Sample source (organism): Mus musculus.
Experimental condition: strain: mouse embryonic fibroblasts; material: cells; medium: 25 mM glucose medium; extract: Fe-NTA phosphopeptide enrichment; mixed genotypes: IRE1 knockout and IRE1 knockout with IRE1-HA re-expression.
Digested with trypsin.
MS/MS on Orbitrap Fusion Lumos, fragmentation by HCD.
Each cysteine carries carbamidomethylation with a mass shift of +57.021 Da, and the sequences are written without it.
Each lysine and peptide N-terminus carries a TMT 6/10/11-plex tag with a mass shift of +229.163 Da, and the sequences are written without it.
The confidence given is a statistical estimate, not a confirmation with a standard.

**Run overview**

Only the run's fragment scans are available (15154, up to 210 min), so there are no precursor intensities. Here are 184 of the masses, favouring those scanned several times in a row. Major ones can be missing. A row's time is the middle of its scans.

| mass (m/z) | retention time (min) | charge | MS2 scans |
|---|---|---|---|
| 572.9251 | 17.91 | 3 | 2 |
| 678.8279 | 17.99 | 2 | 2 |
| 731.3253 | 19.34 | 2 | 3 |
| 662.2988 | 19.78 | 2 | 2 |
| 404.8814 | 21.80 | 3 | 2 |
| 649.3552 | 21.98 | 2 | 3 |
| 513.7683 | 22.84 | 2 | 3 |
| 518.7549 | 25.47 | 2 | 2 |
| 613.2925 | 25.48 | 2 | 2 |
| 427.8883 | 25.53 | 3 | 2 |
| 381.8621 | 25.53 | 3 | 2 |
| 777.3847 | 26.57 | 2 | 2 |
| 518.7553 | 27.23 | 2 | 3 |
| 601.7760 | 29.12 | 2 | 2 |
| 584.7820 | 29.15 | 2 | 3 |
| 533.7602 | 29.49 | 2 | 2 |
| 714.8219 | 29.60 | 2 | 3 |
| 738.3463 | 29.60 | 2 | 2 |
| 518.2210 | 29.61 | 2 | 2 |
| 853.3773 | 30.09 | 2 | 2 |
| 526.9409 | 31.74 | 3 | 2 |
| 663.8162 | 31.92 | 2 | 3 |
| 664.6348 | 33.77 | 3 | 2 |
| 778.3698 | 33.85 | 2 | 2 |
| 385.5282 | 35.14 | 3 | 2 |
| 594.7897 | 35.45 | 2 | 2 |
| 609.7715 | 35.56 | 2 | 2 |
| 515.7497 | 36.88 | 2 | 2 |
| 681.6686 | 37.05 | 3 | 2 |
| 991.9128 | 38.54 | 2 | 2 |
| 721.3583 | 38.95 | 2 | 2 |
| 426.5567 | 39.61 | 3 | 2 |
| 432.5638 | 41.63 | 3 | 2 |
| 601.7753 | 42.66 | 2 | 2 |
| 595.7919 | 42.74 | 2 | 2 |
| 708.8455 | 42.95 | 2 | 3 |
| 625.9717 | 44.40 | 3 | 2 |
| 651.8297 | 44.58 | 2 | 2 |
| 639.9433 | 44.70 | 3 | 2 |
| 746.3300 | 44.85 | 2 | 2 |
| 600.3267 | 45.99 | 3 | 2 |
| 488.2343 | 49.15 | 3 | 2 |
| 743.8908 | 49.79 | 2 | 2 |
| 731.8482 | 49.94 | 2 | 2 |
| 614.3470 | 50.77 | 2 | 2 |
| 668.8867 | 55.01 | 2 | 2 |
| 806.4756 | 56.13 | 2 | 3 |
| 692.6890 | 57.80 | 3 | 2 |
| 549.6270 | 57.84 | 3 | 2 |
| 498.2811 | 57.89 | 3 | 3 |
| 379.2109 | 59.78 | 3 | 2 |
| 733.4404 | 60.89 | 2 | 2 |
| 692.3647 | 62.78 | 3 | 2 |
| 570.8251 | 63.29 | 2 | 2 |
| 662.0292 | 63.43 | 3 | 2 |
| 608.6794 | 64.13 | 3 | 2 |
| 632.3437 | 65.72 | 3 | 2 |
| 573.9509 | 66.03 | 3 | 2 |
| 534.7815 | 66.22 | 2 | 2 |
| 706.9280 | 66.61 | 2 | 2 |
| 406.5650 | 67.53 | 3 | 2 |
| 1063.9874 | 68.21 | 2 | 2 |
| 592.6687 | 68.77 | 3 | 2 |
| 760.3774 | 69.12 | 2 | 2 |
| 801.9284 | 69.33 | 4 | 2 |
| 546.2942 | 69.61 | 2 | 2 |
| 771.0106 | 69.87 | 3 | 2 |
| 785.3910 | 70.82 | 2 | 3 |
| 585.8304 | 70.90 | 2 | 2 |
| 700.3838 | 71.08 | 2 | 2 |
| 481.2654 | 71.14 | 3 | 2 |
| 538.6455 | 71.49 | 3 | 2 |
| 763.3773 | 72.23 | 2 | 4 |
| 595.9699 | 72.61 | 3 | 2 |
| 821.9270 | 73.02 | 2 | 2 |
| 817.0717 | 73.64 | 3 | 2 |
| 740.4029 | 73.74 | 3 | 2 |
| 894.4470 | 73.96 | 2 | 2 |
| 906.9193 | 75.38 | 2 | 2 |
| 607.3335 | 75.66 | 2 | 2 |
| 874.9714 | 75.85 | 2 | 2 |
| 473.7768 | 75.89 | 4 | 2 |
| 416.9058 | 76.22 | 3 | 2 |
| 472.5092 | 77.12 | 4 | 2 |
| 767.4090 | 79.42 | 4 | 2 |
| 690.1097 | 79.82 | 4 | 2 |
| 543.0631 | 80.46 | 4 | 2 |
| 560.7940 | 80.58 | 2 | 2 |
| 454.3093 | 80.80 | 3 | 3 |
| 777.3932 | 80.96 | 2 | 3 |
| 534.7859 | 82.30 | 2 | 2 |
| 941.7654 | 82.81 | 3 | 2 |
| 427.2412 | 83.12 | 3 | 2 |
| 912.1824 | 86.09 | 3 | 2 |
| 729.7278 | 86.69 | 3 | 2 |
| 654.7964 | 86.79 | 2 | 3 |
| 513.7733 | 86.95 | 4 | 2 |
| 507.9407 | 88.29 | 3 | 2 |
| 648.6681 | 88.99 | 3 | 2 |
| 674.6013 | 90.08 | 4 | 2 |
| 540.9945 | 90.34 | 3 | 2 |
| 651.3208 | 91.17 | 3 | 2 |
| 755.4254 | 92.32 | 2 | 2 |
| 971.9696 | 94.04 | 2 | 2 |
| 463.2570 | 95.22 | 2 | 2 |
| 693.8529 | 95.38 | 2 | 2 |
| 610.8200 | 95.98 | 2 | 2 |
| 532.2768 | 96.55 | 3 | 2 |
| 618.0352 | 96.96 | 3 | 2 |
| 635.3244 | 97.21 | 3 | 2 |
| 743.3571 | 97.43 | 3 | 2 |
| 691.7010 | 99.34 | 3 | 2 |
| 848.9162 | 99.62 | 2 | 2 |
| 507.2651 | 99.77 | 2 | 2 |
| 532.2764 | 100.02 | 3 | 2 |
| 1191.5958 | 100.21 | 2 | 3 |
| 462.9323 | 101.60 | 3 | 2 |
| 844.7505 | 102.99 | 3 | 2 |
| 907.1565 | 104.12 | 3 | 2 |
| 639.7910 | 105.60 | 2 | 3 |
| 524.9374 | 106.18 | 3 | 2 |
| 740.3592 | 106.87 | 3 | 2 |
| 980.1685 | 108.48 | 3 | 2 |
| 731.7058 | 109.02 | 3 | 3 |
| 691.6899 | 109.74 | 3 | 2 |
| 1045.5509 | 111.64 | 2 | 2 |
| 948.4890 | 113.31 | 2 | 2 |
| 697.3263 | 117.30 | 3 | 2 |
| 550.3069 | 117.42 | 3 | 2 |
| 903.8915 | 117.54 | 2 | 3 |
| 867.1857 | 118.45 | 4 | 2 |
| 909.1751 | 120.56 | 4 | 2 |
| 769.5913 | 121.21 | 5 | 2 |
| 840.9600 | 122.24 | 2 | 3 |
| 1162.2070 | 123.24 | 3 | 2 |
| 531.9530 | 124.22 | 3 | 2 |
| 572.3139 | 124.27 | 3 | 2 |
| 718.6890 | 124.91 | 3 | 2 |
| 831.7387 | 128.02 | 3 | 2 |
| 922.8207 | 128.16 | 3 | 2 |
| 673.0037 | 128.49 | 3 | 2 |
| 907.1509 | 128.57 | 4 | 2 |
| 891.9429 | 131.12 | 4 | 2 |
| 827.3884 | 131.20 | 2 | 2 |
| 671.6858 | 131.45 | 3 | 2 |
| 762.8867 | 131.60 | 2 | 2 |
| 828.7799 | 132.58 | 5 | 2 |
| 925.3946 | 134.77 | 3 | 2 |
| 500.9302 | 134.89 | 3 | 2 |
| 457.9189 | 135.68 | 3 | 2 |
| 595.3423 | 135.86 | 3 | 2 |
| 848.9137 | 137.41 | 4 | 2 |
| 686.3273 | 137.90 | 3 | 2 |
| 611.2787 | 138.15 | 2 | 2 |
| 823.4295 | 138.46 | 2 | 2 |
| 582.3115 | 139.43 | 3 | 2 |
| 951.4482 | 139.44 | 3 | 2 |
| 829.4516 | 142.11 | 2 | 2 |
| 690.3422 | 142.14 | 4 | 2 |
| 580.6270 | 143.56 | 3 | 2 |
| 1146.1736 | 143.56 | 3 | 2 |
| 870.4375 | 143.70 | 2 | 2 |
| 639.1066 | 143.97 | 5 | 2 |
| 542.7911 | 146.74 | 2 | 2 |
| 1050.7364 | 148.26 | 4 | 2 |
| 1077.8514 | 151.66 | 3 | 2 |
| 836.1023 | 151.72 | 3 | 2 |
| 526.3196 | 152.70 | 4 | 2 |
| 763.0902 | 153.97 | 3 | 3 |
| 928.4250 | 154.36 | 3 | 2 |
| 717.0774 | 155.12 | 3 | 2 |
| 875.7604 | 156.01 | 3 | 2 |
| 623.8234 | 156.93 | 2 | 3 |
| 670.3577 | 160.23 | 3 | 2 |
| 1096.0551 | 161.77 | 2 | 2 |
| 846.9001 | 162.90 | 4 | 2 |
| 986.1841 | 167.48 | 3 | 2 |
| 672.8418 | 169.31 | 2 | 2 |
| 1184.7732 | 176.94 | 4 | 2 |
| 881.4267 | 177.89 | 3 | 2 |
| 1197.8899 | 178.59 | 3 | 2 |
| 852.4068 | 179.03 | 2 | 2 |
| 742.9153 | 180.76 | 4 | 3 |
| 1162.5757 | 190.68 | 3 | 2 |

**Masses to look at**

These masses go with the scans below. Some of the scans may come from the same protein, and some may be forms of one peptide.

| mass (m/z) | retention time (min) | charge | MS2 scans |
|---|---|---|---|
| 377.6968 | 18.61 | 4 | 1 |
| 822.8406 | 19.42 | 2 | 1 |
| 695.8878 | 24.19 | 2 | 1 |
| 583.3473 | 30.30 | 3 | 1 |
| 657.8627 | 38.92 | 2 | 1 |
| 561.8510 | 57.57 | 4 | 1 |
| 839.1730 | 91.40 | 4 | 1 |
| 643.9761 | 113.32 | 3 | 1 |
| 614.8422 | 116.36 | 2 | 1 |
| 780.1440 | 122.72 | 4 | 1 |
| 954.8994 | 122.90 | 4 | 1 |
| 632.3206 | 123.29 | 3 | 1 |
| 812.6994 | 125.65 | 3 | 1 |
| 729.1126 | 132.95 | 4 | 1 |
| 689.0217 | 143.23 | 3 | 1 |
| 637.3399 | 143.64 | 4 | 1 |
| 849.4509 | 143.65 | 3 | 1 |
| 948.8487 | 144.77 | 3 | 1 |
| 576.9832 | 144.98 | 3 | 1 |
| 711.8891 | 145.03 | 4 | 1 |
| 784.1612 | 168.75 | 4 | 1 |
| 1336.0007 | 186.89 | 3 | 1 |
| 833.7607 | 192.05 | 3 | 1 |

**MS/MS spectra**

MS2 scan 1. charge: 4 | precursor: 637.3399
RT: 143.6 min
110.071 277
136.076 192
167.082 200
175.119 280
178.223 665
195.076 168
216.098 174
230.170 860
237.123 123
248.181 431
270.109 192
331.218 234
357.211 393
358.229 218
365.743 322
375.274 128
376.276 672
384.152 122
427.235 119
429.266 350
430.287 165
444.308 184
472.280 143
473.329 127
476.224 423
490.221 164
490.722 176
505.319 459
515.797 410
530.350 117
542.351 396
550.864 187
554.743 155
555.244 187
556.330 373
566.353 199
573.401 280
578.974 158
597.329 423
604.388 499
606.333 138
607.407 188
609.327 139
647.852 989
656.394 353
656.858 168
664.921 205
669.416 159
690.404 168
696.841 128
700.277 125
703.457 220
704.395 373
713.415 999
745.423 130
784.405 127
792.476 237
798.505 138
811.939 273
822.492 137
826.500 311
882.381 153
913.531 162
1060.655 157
First choice: QALNGLSQLTYSSGS[+79.9663]PTKR (prob. 60%); QALNGLSQLTYSS[+79.9663]GSPTKR (prob. 30%); QALNGLSQLTYS[+79.9663]SGSPTKR (prob. 5%)
The site of the modification is ambiguous.
Explained peaks for the leading candidate: 175.12 [y1]; 365.74 [y4++]; 696.84 [y10++]; 358.23 [b1]; 429.27 [b2]; 542.35 [b3]; 656.39 [b4]; 713.42 [b5]; 826.50 [b6]; 913.53 [b7]; 472.28 [y7-H3PO4++]; 515.80 [y8-H3PO4++]; 597.33 [y9-H3PO4++]; 647.85 [y10-H3PO4++]; 704.40 [y11-H3PO4++]; 811.94 [y13-H3PO4++]; 798.51 [a6]; 136.08 [immonium Y]; 230.17 [intact tag]

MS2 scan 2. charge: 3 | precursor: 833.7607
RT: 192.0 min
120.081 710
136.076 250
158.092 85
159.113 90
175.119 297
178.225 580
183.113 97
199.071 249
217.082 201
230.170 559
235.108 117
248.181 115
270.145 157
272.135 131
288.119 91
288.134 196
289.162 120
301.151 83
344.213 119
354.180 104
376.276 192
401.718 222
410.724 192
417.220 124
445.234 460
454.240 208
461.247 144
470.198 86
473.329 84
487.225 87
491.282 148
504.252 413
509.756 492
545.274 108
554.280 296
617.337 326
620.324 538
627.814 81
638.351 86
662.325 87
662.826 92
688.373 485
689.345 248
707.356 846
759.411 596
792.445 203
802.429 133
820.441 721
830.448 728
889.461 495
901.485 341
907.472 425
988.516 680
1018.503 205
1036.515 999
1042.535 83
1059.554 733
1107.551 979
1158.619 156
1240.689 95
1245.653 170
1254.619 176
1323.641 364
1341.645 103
First choice: NFESLSEAFSVASAAAALSQNR (prob. 99%)
Explained peaks: 175.12 [y1]; 289.16 [y2]; 417.22 [y3]; 504.25 [y4]; 617.34 [y5]; 688.37 [y6]; 759.41 [y7]; 830.45 [y8]; 901.49 [y9]; 988.52 [y10]; 1059.55 [y11]; 1158.62 [y12]; 1245.65 [y13]; 344.21 [b1]; 491.28 [b2]; 620.32 [b3]; 707.36 [b4]; 820.44 [b5]; 907.47 [b6]; 1036.52 [b7]; 1107.55 [b8]; 1254.62 [b9]; 1341.65 [b10]; 158.09 [y1-NH3]; 272.14 [y2-NH3]; 487.23 [y4-NH3]; 1042.54 [y11-NH3]; 689.35 [b4-H2O]; 802.43 [b5-H2O]; 889.46 [b6-H2O]; 1018.50 [b7-H2O]; 1323.64 [b10-H2O]; 792.45 [a5]; 199.07 [int. ES-H2O]; 217.08 [int. ES]; 235.11 [int. FS]; 288.12 [int. SEA]; 301.15 [int. ASAA]; 120.08 [immonium F]; 230.17 [intact tag]

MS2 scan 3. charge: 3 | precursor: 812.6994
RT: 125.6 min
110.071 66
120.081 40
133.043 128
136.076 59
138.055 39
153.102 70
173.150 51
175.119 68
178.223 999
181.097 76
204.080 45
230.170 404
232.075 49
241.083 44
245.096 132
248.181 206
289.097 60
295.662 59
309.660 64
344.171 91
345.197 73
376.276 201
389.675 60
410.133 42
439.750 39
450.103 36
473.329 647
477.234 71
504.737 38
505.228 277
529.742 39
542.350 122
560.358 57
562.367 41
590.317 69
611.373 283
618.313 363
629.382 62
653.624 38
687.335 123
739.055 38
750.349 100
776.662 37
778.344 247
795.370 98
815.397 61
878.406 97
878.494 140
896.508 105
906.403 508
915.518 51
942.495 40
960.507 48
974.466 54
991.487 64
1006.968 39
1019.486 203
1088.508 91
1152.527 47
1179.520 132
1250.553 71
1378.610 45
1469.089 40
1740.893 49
First choice: DCLCQLCAQPM[+15.9949]SS[+79.9663]SPK (prob. 45%); DCLCQLCAQPM[+15.9949]SSS[+79.9663]PK (prob. 45%); DCLCQLCAQPM[+15.9949]S[+79.9663]SSPK (prob. 10%)
The site of the modification is ambiguous.
Explained peaks for the leading candidate: 376.28 [y1]; 473.33 [y2]; 560.36 [y3]; 529.74 [y7++]; 345.20 [b1]; 505.23 [b2]; 618.31 [b3]; 778.34 [b4]; 906.40 [b5]; 1019.49 [b6]; 1179.52 [b7]; 1250.55 [b8]; 1378.61 [b9]; 542.35 [y3-H2O]; 629.38 [y4-H3PO4]; 960.51 [y7-H3PO4]; 477.23 [a2]; 590.32 [a3]; 750.35 [a4]; 878.41 [a5]; 991.49 [a6]; 204.08 [int. CA-CO]; 232.08 [int. CA]; 245.10 [int. PM[+15.9949]]; 289.10 [int. CQ]; 133.04 [immonium C(cam)]; 230.17 [intact tag]

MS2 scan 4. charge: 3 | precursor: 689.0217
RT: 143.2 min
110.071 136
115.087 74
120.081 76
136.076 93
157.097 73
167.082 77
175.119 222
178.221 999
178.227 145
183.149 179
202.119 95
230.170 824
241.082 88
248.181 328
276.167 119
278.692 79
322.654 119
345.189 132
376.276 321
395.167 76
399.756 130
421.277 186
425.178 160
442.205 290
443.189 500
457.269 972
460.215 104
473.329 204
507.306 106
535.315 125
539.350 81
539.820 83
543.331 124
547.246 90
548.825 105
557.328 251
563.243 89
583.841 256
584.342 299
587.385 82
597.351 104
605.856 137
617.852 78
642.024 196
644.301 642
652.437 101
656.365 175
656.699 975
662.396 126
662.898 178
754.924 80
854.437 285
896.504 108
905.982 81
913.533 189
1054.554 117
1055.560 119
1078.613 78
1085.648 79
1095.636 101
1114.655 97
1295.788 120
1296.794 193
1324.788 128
First choice: IGRIEDVTPIPSDS[+79.9663]TR (prob. 90%); IGRIEDVTPIPSDST[+79.9663]R (prob. 5%)
The site of the modification is ambiguous.
Explained peaks for the leading candidate: 175.12 [y1]; 276.17 [y2]; 278.69 [b3++]; 399.76 [b5++]; 913.53 [b6]; 457.27 [b6++]; 557.33 [b8++]; 605.86 [b9++]; 662.40 [b10++]; 345.19 [y3-H3PO4]; 460.22 [y4-H3PO4]; 547.25 [y5-H3PO4]; 644.30 [y6-H3PO4]; 322.65 [y6-H3PO4++]; 854.44 [y8-H3PO4]; 1054.55 [y10-H3PO4]; 539.35 [b3-NH3]; 652.44 [b4-NH3]; 896.50 [b6-NH3]; 1095.64 [b8-H2O]; 656.37 [prec-H3PO4+++]; 230.17 [intact tag]; 662.90 [b10++ isotope]; 1055.56 [y10-H3PO4 isotope]

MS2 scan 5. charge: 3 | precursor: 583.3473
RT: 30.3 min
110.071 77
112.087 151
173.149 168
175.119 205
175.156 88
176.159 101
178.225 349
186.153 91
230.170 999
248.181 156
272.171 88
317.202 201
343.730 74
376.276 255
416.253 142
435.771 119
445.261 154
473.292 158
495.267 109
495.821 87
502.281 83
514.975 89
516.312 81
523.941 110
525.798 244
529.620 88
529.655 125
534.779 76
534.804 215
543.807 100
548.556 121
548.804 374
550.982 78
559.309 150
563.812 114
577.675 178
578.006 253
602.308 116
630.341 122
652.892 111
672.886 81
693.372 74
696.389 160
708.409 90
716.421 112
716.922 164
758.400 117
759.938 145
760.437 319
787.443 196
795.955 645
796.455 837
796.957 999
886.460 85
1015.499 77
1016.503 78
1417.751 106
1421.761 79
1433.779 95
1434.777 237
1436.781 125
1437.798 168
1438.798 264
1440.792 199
First choice: SQGQQQEKK (prob. 90%)
Explained peaks: 376.28 [y1]; 495.82 [y4++]; 416.25 [y6+++]; 716.42 [y8++]; 317.20 [b1]; 445.26 [b2]; 502.28 [b3]; 630.34 [b4]; 758.40 [b5]; 886.46 [b6]; 1015.50 [b7]; 577.68 [prec-NH3+++]; 230.17 [intact tag]; 578.01 [prec-NH3+++ isotope]; 716.92 [y8++ isotope]; 1016.50 [b7 isotope]

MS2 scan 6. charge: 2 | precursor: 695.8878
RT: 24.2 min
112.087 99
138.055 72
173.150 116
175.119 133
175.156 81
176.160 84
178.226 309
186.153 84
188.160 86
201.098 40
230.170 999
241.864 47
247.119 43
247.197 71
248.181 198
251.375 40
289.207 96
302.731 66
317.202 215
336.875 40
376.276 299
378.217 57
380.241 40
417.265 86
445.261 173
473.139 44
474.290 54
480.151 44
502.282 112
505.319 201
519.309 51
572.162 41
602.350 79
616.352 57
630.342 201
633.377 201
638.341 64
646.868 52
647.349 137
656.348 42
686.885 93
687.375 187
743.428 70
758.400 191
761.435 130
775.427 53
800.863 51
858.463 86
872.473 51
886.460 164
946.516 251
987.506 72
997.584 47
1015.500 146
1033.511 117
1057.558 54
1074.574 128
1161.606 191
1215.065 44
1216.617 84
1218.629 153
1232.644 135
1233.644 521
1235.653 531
Compared with scan 5, this peptide measures about 357.26 Da lighter. Recurring here: scan 5's b1, b2, b3, b4, b5, b6, b7 and y1.
First choice: SQGQQQEK (prob. 99%)
Explained peaks: 376.28 [y1]; 505.32 [y2]; 633.38 [y3]; 761.44 [y4]; 946.52 [y6]; 1074.57 [y7]; 317.20 [b1]; 445.26 [b2]; 502.28 [b3]; 630.34 [b4]; 758.40 [b5]; 886.46 [b6]; 1015.50 [b7]; 616.35 [y3-NH3]; 743.43 [y4-H2O]; 872.47 [y5-NH3]; 289.21 [a1]; 417.27 [a2]; 474.29 [a3]; 602.35 [a4]; 858.46 [a6]; 987.51 [a7]; 686.89 [prec-H2O++]; 687.38 [prec-NH3++]; 230.17 [intact tag]

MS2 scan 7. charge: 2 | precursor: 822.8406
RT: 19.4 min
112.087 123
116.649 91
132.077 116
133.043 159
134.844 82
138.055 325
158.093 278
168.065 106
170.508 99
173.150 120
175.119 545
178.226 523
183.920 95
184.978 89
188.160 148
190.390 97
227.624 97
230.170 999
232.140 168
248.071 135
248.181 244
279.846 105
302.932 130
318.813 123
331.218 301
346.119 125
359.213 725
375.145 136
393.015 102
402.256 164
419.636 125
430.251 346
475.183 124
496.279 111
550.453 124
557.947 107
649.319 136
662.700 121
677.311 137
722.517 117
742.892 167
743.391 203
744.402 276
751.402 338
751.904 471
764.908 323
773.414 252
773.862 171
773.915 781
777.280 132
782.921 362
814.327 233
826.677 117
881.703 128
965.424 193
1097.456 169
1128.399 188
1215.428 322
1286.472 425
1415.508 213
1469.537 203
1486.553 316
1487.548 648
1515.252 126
First choice: EASCSSNCAGCGR (prob. 99%)
Explained peaks: 175.12 [y1]; 232.14 [y2]; 1128.40 [y10]; 1215.43 [y11]; 1286.47 [y12]; 359.21 [b1]; 430.25 [b2]; 677.31 [b4]; 965.42 [b7]; 158.09 [y1-NH3]; 375.15 [y3-NH3]; 777.28 [y7-NH3]; 331.22 [a1]; 402.26 [a2]; 649.32 [a4]; 814.33 [prec-NH3++]; 346.12 [int. NCA]; 112.09 [immonium R-NH3]; 133.04 [immonium C(cam)]; 230.17 [intact tag]

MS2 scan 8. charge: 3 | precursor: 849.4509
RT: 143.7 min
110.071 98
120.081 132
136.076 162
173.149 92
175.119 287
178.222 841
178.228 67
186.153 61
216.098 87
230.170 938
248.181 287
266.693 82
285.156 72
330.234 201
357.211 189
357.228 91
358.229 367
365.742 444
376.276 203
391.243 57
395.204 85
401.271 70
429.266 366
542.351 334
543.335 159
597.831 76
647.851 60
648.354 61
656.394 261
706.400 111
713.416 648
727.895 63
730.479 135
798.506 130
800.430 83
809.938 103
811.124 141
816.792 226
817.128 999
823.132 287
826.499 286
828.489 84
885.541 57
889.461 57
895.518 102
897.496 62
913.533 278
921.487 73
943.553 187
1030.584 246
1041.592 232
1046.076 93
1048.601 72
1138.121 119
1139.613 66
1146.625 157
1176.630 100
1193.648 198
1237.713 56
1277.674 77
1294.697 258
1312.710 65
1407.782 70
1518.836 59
First choice: QALNGLSQLTYSSGS[+79.9663]PTKR (prob. 95%)
Explained peaks: 175.12 [y1]; 266.69 [y2++]; 730.48 [y4]; 365.74 [y4++]; 358.23 [b1]; 429.27 [b2]; 542.35 [b3]; 656.39 [b4]; 713.42 [b5]; 826.50 [b6]; 913.53 [b7]; 1041.59 [b8]; 357.23 [y4-NH3++]; 943.55 [y7-H3PO4]; 1030.58 [y8-H3PO4]; 1193.65 [y9-H3PO4]; 1294.70 [y10-H3PO4]; 647.85 [y10-H3PO4++]; 1407.78 [y11-H3PO4]; 1046.08 [y18-H3PO4++]; 895.52 [b7-H2O]; 1237.71 [b10-H2O]; 330.23 [a1]; 401.27 [a2]; 798.51 [a6]; 885.54 [a7]; 816.79 [prec-H3PO4+++]; 216.10 [int. SQ]; 285.16 [int. LNG]; 136.08 [immonium Y]; 230.17 [intact tag]; 648.35 [y10-H3PO4++ isotope]

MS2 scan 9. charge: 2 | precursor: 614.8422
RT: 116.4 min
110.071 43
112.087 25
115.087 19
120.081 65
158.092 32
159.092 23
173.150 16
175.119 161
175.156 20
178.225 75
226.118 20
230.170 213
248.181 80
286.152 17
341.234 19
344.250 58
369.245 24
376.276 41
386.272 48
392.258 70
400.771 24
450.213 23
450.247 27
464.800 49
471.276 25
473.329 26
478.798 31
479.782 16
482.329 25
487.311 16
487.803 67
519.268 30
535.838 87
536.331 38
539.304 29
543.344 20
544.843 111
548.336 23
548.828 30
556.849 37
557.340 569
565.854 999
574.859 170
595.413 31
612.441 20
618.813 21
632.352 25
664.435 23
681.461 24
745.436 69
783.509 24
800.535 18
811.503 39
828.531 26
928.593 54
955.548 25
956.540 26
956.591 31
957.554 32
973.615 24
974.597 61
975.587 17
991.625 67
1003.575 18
First choice: RLLS[+79.9663]FQR (prob. 99%)
Explained peaks: 175.12 [y1]; 450.25 [y3]; 386.27 [b1]; 612.44 [b3]; 158.09 [y1-NH3]; 286.15 [y2-NH3]; 519.27 [y4-H3PO4]; 632.35 [y5-H3PO4]; 745.44 [y6-H3PO4]; 482.33 [b2-NH3]; 595.41 [b3-NH3]; 681.46 [b4-H3PO4]; 341.23 [b4-H3PO4++]; 828.53 [b5-H3PO4]; 956.59 [b6-H3PO4]; 478.80 [b6-H3PO4++]; 565.85 [prec-H3PO4++]; 112.09 [immonium R-NH3]; 120.08 [immonium F]; 230.17 [intact tag]

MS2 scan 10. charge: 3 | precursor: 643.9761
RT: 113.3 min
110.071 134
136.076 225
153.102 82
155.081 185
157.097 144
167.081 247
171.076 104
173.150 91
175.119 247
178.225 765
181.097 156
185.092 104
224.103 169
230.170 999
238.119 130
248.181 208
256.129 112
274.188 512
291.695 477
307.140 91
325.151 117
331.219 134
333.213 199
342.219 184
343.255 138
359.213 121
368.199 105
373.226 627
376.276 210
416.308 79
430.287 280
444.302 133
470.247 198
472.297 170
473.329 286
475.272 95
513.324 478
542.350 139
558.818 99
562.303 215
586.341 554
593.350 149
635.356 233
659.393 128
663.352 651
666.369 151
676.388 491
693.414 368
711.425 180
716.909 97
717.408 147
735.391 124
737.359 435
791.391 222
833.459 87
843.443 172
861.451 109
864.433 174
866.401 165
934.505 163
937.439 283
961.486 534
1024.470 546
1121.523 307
First choice: TLS[+79.9663]PTPSAEGYQDVR (prob. 98%)
Explained peaks: 175.12 [y1]; 274.19 [y2]; 737.36 [y6]; 866.40 [y7]; 937.44 [y8]; 1024.47 [y9]; 1121.52 [y10]; 331.22 [b1]; 444.30 [b2]; 513.32 [b3-H3PO4]; 711.43 [b5-H3PO4]; 791.39 [b5-H2O]; 416.31 [a2]; 238.12 [int. PSA-H2O]; 256.13 [int. PSA]; 136.08 [immonium Y]; 230.17 [intact tag]

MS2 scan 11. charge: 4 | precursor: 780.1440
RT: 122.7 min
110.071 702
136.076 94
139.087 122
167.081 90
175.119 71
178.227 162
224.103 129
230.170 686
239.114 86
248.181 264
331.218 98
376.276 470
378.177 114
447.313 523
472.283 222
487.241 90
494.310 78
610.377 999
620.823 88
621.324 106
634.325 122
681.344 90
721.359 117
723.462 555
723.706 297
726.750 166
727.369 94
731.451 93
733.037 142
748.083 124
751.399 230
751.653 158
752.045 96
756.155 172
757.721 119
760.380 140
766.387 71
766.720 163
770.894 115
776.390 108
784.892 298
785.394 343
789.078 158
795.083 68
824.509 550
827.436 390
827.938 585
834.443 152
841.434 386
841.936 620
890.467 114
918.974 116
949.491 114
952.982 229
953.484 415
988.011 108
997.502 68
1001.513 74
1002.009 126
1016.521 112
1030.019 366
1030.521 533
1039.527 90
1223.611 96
First choice: TSSESIYSRPGSSIPGS[+79.9663]PGHTIYAK (prob. 98%)
Explained peaks: 376.28 [y1]; 447.31 [y2]; 610.38 [y3]; 723.46 [y4]; 824.51 [y5]; 331.22 [b1]; 634.33 [b4]; 721.36 [b5]; 834.44 [b6]; 997.50 [b7]; 620.82 [b9++]; 784.89 [b13++]; 841.43 [b14++]; 472.28 [y6-H2O++]; 1223.61 [b9-NH3]; 952.98 [b17-H3PO4++]; 1001.51 [b18-H3PO4++]; 1030.02 [b19-H3PO4++]; 239.11 [int. HT]; 110.07 [immonium H]; 136.08 [immonium Y]; 230.17 [intact tag]; 621.32 [b9++ isotope]; 785.39 [b13++ isotope]; 841.94 [b14++ isotope]; 953.48 [b17-H3PO4++ isotope]; 1002.01 [b18-H3PO4++ isotope]; 1030.52 [b19-H3PO4++ isotope]

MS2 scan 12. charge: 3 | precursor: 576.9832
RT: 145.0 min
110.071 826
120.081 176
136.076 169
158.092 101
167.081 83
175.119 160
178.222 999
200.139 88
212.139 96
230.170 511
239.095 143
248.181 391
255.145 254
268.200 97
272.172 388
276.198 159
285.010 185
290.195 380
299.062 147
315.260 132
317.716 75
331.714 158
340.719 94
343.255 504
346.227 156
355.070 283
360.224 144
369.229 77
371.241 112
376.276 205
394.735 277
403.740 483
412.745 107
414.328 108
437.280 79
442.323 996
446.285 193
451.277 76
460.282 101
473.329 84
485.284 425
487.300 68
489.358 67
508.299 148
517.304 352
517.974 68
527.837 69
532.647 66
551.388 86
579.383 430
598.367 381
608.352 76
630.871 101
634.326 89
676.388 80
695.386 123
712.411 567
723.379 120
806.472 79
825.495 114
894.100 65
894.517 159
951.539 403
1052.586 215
First choice: LVHTGS[+79.9663]LNINVPR (prob. 98%)
Explained peaks: 175.12 [y1]; 272.17 [y2]; 371.24 [y3]; 485.28 [y4]; 598.37 [y5]; 712.41 [y6]; 825.50 [y7]; 343.26 [b1]; 442.32 [b2]; 579.38 [b3]; 290.20 [b3++]; 340.72 [b4++]; 369.23 [b5++]; 158.09 [y1-NH3]; 255.15 [y2-NH3]; 695.39 [y6-NH3]; 894.52 [y8-H3PO4]; 951.54 [y9-H3PO4]; 1052.59 [y10-H3PO4]; 331.71 [b4-H2O++]; 360.22 [b5-H2O++]; 806.47 [b6-H3PO4]; 403.74 [b6-H3PO4++]; 460.28 [b7-H3PO4++]; 517.30 [b8-H3PO4++]; 630.87 [b10-H3PO4++]; 315.26 [a1]; 414.33 [a2]; 551.39 [a3]; 110.07 [immonium H]; 230.17 [intact tag]

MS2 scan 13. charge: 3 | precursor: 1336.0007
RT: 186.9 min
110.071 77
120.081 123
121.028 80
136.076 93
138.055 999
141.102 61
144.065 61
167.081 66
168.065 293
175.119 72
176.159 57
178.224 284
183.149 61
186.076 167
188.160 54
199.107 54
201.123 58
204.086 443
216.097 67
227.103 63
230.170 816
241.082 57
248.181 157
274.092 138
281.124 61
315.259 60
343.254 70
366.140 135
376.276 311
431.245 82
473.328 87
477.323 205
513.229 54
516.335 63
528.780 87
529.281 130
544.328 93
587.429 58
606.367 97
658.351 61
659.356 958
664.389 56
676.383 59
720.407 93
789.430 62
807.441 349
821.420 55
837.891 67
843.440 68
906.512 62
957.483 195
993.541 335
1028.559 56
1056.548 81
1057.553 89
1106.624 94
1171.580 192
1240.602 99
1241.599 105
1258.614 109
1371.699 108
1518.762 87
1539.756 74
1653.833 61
First choice: SNLDPSNVDSLFYAAQSSQVLSGCEISVSNETK selected as M+1 (prob. 98%)
Explained peaks: 376.28 [y1]; 477.32 [y2]; 606.37 [y3]; 720.41 [y4]; 807.44 [y5]; 906.51 [y6]; 993.54 [y7]; 1106.62 [y8]; 1539.76 [y12]; 431.25 [b2]; 544.33 [b3]; 659.36 [b4]; 843.44 [b6]; 957.48 [b7]; 1056.55 [b8]; 1171.58 [b9]; 1258.61 [b10]; 1371.70 [b11]; 1518.76 [b12]; 789.43 [y5-H2O]; 1240.60 [b10-H2O]; 516.34 [a3]; 1028.56 [a8]; 201.12 [int. SL]; 216.10 [int. QS]; 513.23 [int. PSNVD]; 120.08 [immonium F]; 136.08 [immonium Y]; 230.17 [intact tag]; 1057.55 [b8 isotope]; 1241.60 [b10-H2O isotope]

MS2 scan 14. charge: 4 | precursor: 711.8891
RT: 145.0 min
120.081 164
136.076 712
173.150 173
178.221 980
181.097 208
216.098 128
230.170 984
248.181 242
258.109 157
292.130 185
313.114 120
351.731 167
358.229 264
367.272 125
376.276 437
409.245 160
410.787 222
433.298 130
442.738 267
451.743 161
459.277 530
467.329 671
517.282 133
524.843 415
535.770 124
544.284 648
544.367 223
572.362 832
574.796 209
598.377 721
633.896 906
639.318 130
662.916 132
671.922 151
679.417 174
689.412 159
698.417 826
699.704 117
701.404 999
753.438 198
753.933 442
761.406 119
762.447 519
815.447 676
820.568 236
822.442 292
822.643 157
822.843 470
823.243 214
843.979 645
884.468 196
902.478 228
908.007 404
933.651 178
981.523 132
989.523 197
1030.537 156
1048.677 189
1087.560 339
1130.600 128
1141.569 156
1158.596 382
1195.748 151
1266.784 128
First choice: QTIENSQGAYQEAFDISKK (prob. 99%)
Explained peaks: 376.28 [y1]; 367.27 [y2++]; 820.57 [y3]; 410.79 [y3++]; 933.65 [y4]; 467.33 [y4++]; 1048.68 [y5]; 524.84 [y5++]; 1195.75 [y6]; 598.38 [y6++]; 1266.78 [y7]; 633.90 [y7++]; 698.42 [y8++]; 762.45 [y9++]; 843.98 [y10++]; 908.01 [y12++]; 358.23 [b1]; 459.28 [b2]; 572.36 [b3]; 701.40 [b4]; 815.45 [b5]; 902.48 [b6]; 1030.54 [b7]; 1087.56 [b8]; 1158.60 [b9]; 689.41 [y8-H2O++]; 753.44 [y9-H2O++]; 753.93 [y9-NH3++]; 884.47 [b6-H2O]; 1141.57 [b9-NH3]; 544.37 [a3]; 1130.60 [a9]; 216.10 [int. SQ]; 258.11 [int. QE]; 292.13 [int. YQ]; 120.08 [immonium F]; 136.08 [immonium Y]; 230.17 [intact tag]

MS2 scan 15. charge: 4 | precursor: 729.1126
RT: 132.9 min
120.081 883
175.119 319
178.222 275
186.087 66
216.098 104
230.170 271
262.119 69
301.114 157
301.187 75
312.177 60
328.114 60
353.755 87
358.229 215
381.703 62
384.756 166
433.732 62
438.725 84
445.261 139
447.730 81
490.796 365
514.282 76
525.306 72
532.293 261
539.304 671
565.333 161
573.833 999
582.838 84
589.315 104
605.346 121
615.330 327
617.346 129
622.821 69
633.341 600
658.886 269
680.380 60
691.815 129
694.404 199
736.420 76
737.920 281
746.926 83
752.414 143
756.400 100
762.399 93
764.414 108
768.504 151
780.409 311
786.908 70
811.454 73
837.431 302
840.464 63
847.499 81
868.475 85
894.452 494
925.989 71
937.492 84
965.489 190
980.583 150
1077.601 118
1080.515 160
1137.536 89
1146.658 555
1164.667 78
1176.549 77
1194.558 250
First choice: QSSTFGGADGGFSAGIPS[+79.9663]PDKVHR (prob. 99%)
Explained peaks: 175.12 [y1]; 312.18 [y2]; 768.50 [y4]; 384.76 [y4++]; 980.58 [y6]; 490.80 [y6++]; 622.82 [y8++]; 786.91 [y12++]; 358.23 [b1]; 445.26 [b2]; 532.29 [b3]; 633.34 [b4]; 780.41 [b5]; 837.43 [b6]; 894.45 [b7]; 965.49 [b8]; 1080.52 [b9]; 1137.54 [b10]; 1194.56 [b11]; 525.31 [y7-H3PO4++]; 1146.66 [y8-H3PO4]; 573.83 [y8-H3PO4++]; 658.89 [y10-H3PO4++]; 694.40 [y11-H3PO4++]; 737.92 [y12-H3PO4++]; 811.45 [y13-H3PO4++]; 868.48 [y15-H3PO4++]; 925.99 [y16-H3PO4++]; 514.28 [b3-H2O]; 615.33 [b4-H2O]; 762.40 [b5-H2O]; 1176.55 [b11-H2O]; 605.35 [a4]; 752.41 [a5]; 937.49 [a8]; 186.09 [int. GGA]; 216.10 [int. SAG]; 262.12 [int. FGG]; 301.11 [int. GGAD]; 120.08 [immonium F]; 230.17 [intact tag]

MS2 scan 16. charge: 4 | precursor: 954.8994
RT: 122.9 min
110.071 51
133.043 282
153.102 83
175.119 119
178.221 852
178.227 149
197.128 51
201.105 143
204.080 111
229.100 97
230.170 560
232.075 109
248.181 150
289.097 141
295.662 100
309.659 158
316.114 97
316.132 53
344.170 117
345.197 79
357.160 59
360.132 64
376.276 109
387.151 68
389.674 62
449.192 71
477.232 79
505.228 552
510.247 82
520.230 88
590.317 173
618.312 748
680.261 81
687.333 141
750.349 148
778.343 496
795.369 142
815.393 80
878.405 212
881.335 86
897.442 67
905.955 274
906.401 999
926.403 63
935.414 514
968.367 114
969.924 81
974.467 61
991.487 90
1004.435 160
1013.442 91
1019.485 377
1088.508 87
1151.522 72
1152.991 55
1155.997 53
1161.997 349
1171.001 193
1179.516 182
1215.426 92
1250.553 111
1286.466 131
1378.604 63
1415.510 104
Against scan 7, this peptide measures about 2171.90 Da heavier. Shared peaks include that scan's y1, y11 and y12.
First choice: DCLCQLCAQPMSSS[+79.9663]PKEASCSSNCAGCGR (prob. 95%)
Explained peaks: 175.12 [y1]; 449.19 [y4]; 520.23 [y5]; 680.26 [y6]; 881.34 [y8]; 968.37 [y9]; 1215.43 [y11]; 1286.47 [y12]; 1415.51 [y13]; 935.41 [y15++]; 345.20 [b1]; 505.23 [b2]; 618.31 [b3]; 778.34 [b4]; 906.40 [b5]; 1019.49 [b6]; 1179.52 [b7]; 1250.55 [b8]; 1378.60 [b9]; 926.40 [y15-H2O++]; 969.92 [y16-H3PO4++]; 1013.44 [y17-H3PO4++]; 1171.00 [y20-H3PO4++]; 477.23 [a2]; 590.32 [a3]; 750.35 [a4]; 878.41 [a5]; 991.49 [a6]; 1151.52 [a7]; 201.11 [int. PM-CO]; 204.08 [int. CA-CO]; 229.10 [int. PM]; 232.08 [int. CA]; 289.10 [int. CQ]; 316.13 [int. PMS]; 357.16 [int. QPM]; 360.13 [int. CAQ]; 133.04 [immonium C(cam)]; 230.17 [intact tag]

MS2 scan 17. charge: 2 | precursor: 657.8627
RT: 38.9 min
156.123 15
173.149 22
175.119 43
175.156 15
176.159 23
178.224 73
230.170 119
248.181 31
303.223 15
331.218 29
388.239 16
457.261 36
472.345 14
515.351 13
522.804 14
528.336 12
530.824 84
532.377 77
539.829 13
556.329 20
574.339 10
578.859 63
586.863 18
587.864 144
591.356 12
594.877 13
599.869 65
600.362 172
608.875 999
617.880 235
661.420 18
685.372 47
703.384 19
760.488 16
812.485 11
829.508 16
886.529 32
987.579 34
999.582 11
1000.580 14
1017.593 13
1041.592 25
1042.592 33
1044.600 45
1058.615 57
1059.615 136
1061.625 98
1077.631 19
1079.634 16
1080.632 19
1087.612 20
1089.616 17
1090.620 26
First choice: TGS[+79.9663]VEKR (prob. 99%)
Explained peaks: 175.12 [y1]; 532.38 [y2]; 661.42 [y3]; 760.49 [y4]; 331.22 [b1]; 388.24 [b2]; 515.35 [y2-NH3]; 829.51 [y5-H3PO4]; 886.53 [y6-H3PO4]; 457.26 [b3-H3PO4]; 556.33 [b4-H3PO4]; 685.37 [b5-H3PO4]; 303.22 [a1]; 608.88 [prec-H3PO4++]; 230.17 [intact tag]

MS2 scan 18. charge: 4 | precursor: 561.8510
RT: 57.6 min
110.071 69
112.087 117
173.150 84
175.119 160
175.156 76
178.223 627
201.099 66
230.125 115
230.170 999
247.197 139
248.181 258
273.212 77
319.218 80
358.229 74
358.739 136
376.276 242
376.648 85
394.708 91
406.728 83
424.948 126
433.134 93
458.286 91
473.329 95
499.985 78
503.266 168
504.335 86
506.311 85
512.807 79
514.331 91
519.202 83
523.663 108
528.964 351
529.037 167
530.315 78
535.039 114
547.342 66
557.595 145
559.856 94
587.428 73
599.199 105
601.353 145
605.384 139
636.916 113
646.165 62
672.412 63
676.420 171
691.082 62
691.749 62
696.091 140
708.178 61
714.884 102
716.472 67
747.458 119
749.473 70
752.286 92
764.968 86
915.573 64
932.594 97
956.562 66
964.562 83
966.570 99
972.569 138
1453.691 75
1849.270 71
First choice: KEAQKPQAATQK (prob. 99%)
Explained peaks: 376.28 [y1]; 504.34 [y2]; 605.38 [y3]; 676.42 [y4]; 747.46 [y5]; 972.57 [y7]; 764.97 [y10++]; 587.43 [b1]; 716.47 [b2]; 358.74 [b2++]; 915.57 [b4]; 458.29 [b4++]; 636.92 [b5++]; 424.95 [b5+++]; 749.47 [b7++]; 499.99 [b7+++]; 523.66 [b8+++]; 547.34 [b9+++]; 557.60 [prec-NH3++++]; 230.17 [intact tag]

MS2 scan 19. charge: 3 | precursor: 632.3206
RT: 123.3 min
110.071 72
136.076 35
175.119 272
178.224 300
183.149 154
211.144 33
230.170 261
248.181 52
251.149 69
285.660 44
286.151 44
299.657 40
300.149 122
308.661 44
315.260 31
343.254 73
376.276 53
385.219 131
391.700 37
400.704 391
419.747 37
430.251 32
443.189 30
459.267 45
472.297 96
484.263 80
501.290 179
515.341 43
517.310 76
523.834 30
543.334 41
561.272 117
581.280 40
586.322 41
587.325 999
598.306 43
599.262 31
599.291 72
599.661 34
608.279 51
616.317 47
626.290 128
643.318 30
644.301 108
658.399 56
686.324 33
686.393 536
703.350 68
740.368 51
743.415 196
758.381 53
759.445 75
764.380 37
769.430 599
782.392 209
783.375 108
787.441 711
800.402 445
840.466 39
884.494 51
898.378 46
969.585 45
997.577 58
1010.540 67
First choice: IEDVTPIPSDS[+79.9663]TRR (prob. 70%); IEDVTPIPSDST[+79.9663]RR (prob. 25%)
The site of the modification is ambiguous.
Explained peaks for the leading candidate: 175.12 [y1]; 599.26 [y4]; 898.38 [y7]; 343.25 [b1]; 472.30 [b2]; 587.33 [b3]; 686.39 [b4]; 787.44 [b5]; 884.49 [b6]; 997.58 [b7]; 501.29 [y4-H3PO4]; 251.15 [y4-H3PO4++]; 616.32 [y5-H3PO4]; 308.66 [y5-H3PO4++]; 703.35 [y6-H3PO4]; 800.40 [y7-H3PO4]; 400.70 [y7-H3PO4++]; 1010.54 [y9-H3PO4]; 769.43 [b5-H2O]; 315.26 [a1]; 658.40 [a4]; 759.45 [a5]; 969.59 [a7]; 599.66 [prec-H3PO4+++]; 183.15 [int. PI-CO]; 211.14 [int. PI]; 230.17 [intact tag]

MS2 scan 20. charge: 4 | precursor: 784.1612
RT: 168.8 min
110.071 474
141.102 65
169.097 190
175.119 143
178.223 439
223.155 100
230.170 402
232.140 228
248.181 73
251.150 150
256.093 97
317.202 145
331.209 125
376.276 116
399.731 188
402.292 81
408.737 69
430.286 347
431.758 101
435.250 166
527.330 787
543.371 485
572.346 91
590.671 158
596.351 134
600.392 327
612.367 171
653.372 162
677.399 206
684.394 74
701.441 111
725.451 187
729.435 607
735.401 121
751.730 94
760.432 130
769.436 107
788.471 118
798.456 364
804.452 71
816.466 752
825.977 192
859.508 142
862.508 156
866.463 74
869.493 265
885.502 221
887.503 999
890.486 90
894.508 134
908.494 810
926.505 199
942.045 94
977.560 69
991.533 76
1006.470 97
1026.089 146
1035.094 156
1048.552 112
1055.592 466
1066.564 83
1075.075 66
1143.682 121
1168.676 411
First choice: SLLGESAPALHLNKGT[+79.9663]PSQS[+79.9663]PVVGR (prob. 98%)
Explained peaks: 175.12 [y1]; 232.14 [y2]; 331.21 [y3]; 527.33 [y5]; 1006.47 [y9]; 317.20 [b1]; 430.29 [b2]; 543.37 [b3]; 600.39 [b4]; 729.44 [b5]; 816.47 [b6]; 887.50 [b7]; 1055.59 [b9]; 1168.68 [b10]; 653.37 [b11++]; 596.35 [y6-H3PO4]; 908.49 [y9-H3PO4]; 1075.08 [y18-H3PO4++]; 798.46 [b6-H2O]; 869.49 [b7-H2O]; 402.29 [a2]; 701.44 [a5]; 788.47 [a6]; 859.51 [a7]; 141.10 [int. AP-CO]; 169.10 [int. AP]; 223.16 [int. LH-CO]; 251.15 [int. LH]; 110.07 [immonium H]; 230.17 [intact tag]

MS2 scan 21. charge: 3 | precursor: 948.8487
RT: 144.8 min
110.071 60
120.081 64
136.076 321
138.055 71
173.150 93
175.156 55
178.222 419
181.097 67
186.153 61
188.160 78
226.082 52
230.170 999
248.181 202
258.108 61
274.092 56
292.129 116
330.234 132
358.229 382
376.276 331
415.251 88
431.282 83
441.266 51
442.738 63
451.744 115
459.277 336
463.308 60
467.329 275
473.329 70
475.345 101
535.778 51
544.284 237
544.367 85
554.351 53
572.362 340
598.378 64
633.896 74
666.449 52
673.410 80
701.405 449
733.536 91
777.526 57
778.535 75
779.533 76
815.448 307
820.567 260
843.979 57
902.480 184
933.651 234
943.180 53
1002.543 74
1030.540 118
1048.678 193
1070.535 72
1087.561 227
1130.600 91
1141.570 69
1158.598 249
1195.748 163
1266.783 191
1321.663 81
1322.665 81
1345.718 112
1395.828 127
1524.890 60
The same neutral mass as scan 14, in a different charge state and at about the same time. Recurring here: scan 14's y4, y4++, y5, y6, y6++, y7, y7++ and y10++.
First choice: QTIENSQGAYQEAFDISKK (prob. 99%)
Explained peaks: 376.28 [y1]; 733.54 [y2]; 820.57 [y3]; 933.65 [y4]; 467.33 [y4++]; 1048.68 [y5]; 1195.75 [y6]; 598.38 [y6++]; 1266.78 [y7]; 633.90 [y7++]; 1395.83 [y8]; 843.98 [y10++]; 358.23 [b1]; 459.28 [b2]; 572.36 [b3]; 701.41 [b4]; 815.45 [b5]; 902.48 [b6]; 1030.54 [b7]; 1087.56 [b8]; 1158.60 [b9]; 1321.66 [b10]; 441.27 [b2-H2O]; 554.35 [b3-H2O]; 1070.54 [b8-NH3]; 1141.57 [b9-NH3]; 330.23 [a1]; 431.28 [a2]; 544.37 [a3]; 673.41 [a4]; 1002.54 [a7]; 1130.60 [a9]; 943.18 [prec-NH3+++]; 258.11 [int. QE]; 292.13 [int. YQ]; 120.08 [immonium F]; 136.08 [immonium Y]; 230.17 [intact tag]; 1322.67 [b10 isotope]

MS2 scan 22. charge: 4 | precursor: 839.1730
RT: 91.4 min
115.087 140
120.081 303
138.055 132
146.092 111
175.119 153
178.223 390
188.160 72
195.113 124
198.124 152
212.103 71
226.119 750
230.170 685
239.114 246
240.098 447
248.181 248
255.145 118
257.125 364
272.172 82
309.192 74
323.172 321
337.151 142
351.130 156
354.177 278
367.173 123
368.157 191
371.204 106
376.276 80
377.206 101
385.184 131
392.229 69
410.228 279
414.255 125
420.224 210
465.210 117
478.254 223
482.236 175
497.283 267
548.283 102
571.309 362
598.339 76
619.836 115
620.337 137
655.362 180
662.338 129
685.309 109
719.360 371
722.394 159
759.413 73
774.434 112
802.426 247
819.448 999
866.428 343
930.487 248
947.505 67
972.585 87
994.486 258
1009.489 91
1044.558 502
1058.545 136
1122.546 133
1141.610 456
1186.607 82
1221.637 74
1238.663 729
First choice: M[+15.9949]TPSGFQQQQQQPQQQPPPQPPQPQPR (prob. 99%)
Explained peaks: 175.12 [y1]; 272.17 [y2]; 497.28 [y4]; 722.39 [y6]; 819.45 [y7]; 410.23 [y7++]; 947.51 [y8]; 1044.56 [y9]; 1141.61 [y10]; 571.31 [y10++]; 1238.66 [y11]; 619.84 [y11++]; 377.21 [b1]; 478.25 [b2]; 662.34 [b4]; 719.36 [b5]; 866.43 [b6]; 994.49 [b7]; 1122.55 [b8]; 255.15 [y2-NH3]; 802.43 [y7-NH3]; 930.49 [y8-NH3]; 1221.64 [y11-NH3]; 414.26 [b2-CH4SO]; 598.34 [b4-CH4SO]; 655.36 [b5-CH4SO]; 1058.55 [b8-CH4SO]; 1186.61 [b9-CH4SO]; 195.11 [int. PP]; 198.12 [int. QP-CO]; 226.12 [int. QP]; 257.13 [int. QQ]; 323.17 [int. QPP]; 354.18 [int. QQP]; 385.18 [int. QQQ]; 420.22 [int. QPPP]; 482.24 [int. QQQP]; 548.28 [int. PQPPQ]; 120.08 [immonium F]; 230.17 [intact tag]; 620.34 [y11++ isotope]

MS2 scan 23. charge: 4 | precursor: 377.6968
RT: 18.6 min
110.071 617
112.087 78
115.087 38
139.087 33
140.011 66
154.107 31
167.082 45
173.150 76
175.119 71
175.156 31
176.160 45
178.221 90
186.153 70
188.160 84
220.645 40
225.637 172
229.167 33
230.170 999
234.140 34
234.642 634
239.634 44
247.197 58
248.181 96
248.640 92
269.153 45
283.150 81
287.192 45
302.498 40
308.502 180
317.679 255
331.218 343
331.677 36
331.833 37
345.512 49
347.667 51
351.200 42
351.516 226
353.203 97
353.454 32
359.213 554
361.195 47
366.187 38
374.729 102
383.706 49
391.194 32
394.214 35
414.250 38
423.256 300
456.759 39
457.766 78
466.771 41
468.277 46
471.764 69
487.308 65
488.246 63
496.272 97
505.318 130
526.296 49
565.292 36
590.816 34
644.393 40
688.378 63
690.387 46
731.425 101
First choice: EHS[+79.9663]PSREK (prob. 99%)
Explained peaks: 505.32 [y2]; 374.73 [y4++]; 423.26 [y5++]; 359.21 [b1]; 496.27 [b2]; 248.64 [b2++]; 487.31 [y2-H2O]; 644.39 [y3-NH3]; 731.43 [y4-NH3]; 414.25 [y5-H2O++]; 457.77 [y6-H3PO4++]; 526.30 [y7-H3PO4++]; 239.63 [b2-H2O++]; 565.29 [b3-H3PO4]; 283.15 [b3-H3PO4++]; 331.68 [b4-H3PO4++]; 468.28 [a2]; 353.20 [prec-H3PO4++++]; 110.07 [immonium H]; 112.09 [immonium R-NH3]; 230.17 [intact tag]; 353.45 [prec-H3PO4++++ isotope]

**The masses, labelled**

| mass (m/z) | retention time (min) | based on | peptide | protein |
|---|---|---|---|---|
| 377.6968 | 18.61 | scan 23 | EHS[+79.9663]PSREK | Prpf38b |
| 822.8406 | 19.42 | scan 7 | EASCSSNCAGCGR | Ablim1 |
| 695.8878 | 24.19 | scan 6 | SQGQQQEK | Agfg1 |
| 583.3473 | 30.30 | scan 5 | SQGQQQEKK | Agfg1 |
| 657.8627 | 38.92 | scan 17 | TGS[+79.9663]VEKR | Prpf38b |
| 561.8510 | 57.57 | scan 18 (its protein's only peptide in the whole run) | KEAQKPQAATQK | Sugp1 (rests on one peptide) |
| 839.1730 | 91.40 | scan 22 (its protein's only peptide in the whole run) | M[+15.9949]TPSGFQQQQQQPQQQPPPQPPQPQPR | Mef2a (rests on one peptide) |
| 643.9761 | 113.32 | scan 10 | TLS[+79.9663]PTPSAEGYQDVR | Ablim1 |
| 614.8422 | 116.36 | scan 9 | RLLS[+79.9663]FQR | Pde7a (or a close relative) |
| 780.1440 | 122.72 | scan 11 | TSSESIYSRPGSSIPGS[+79.9663]PGHTIYAK | Ablim1 |
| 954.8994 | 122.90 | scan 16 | DCLCQLCAQPMSSS[+79.9663]PKEASCSSNCAGCGR | Ablim1 |
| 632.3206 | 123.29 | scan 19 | IEDVTPIPSDS[+79.9663]TRR (site uncertain) | Rps14 |
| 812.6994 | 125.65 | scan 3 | DCLCQLCAQPM[+15.9949]SS[+79.9663]SPK (site uncertain) | Ablim1 |
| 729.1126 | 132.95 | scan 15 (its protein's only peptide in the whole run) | QSSTFGGADGGFSAGIPS[+79.9663]PDKVHR | Uvrag (rests on one peptide) |
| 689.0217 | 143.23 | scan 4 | IGRIEDVTPIPSDS[+79.9663]TR (site uncertain) | Rps14 |
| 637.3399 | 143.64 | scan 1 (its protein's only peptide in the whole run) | QALNGLSQLTYSSGS[+79.9663]PTKR (site uncertain) | Uaca (rests on one peptide) |
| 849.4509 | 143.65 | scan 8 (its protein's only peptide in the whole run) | QALNGLSQLTYSSGS[+79.9663]PTKR | Uaca (rests on one peptide) |
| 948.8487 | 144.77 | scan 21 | QTIENSQGAYQEAFDISKK | Ywhaq |
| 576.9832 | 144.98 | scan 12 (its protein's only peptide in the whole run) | LVHTGS[+79.9663]LNINVPR | Pde4a (rests on one peptide) |
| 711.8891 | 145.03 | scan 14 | QTIENSQGAYQEAFDISKK | Ywhaq |
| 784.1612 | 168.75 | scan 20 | SLLGESAPALHLNKGT[+79.9663]PSQS[+79.9663]PVVGR | Agfg1 |
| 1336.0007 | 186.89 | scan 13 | SNLDPSNVDSLFYAAQSSQVLSGCEISVSNETK selected as M+1 | Rpn2 |
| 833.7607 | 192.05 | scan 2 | NFESLSEAFSVASAAAALSQNR | Rpn2 |

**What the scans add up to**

- Scans 2 and 13: 2 peptides of Dolichyl-diphosphooligosaccharide--protein glycosyltransferase subunit 2 (Rpn2, Q9DBG6). These scans cover residues 77-109 and 245-266 of its 631 residues.
- Scans 3, 7, 10, 11 and 16: 5 peptides of Actin-binding LIM protein 1 (Ablim1, Q8K4G5). These scans cover residues 203-231, 395-419 and 473-487 of its 861 residues.
- Scans 4 and 19: 2 peptides of Small ribosomal subunit protein uS11 (Rps14, P62264). These scans cover residues 126-142 of its 151 residues.
- Scans 5, 6 and 20: 3 peptides of Arf-GAP domain and FG repeat-containing protein 1 (Agfg1, Q8K2K6). These scans cover residues 162-195 of its 561 residues.
- Scans 17 and 23: 2 peptides of Pre-mRNA-splicing factor 38B (Prpf38b, Q80SY5). These scans cover residues 476-482 and 485-492 of its 542 residues.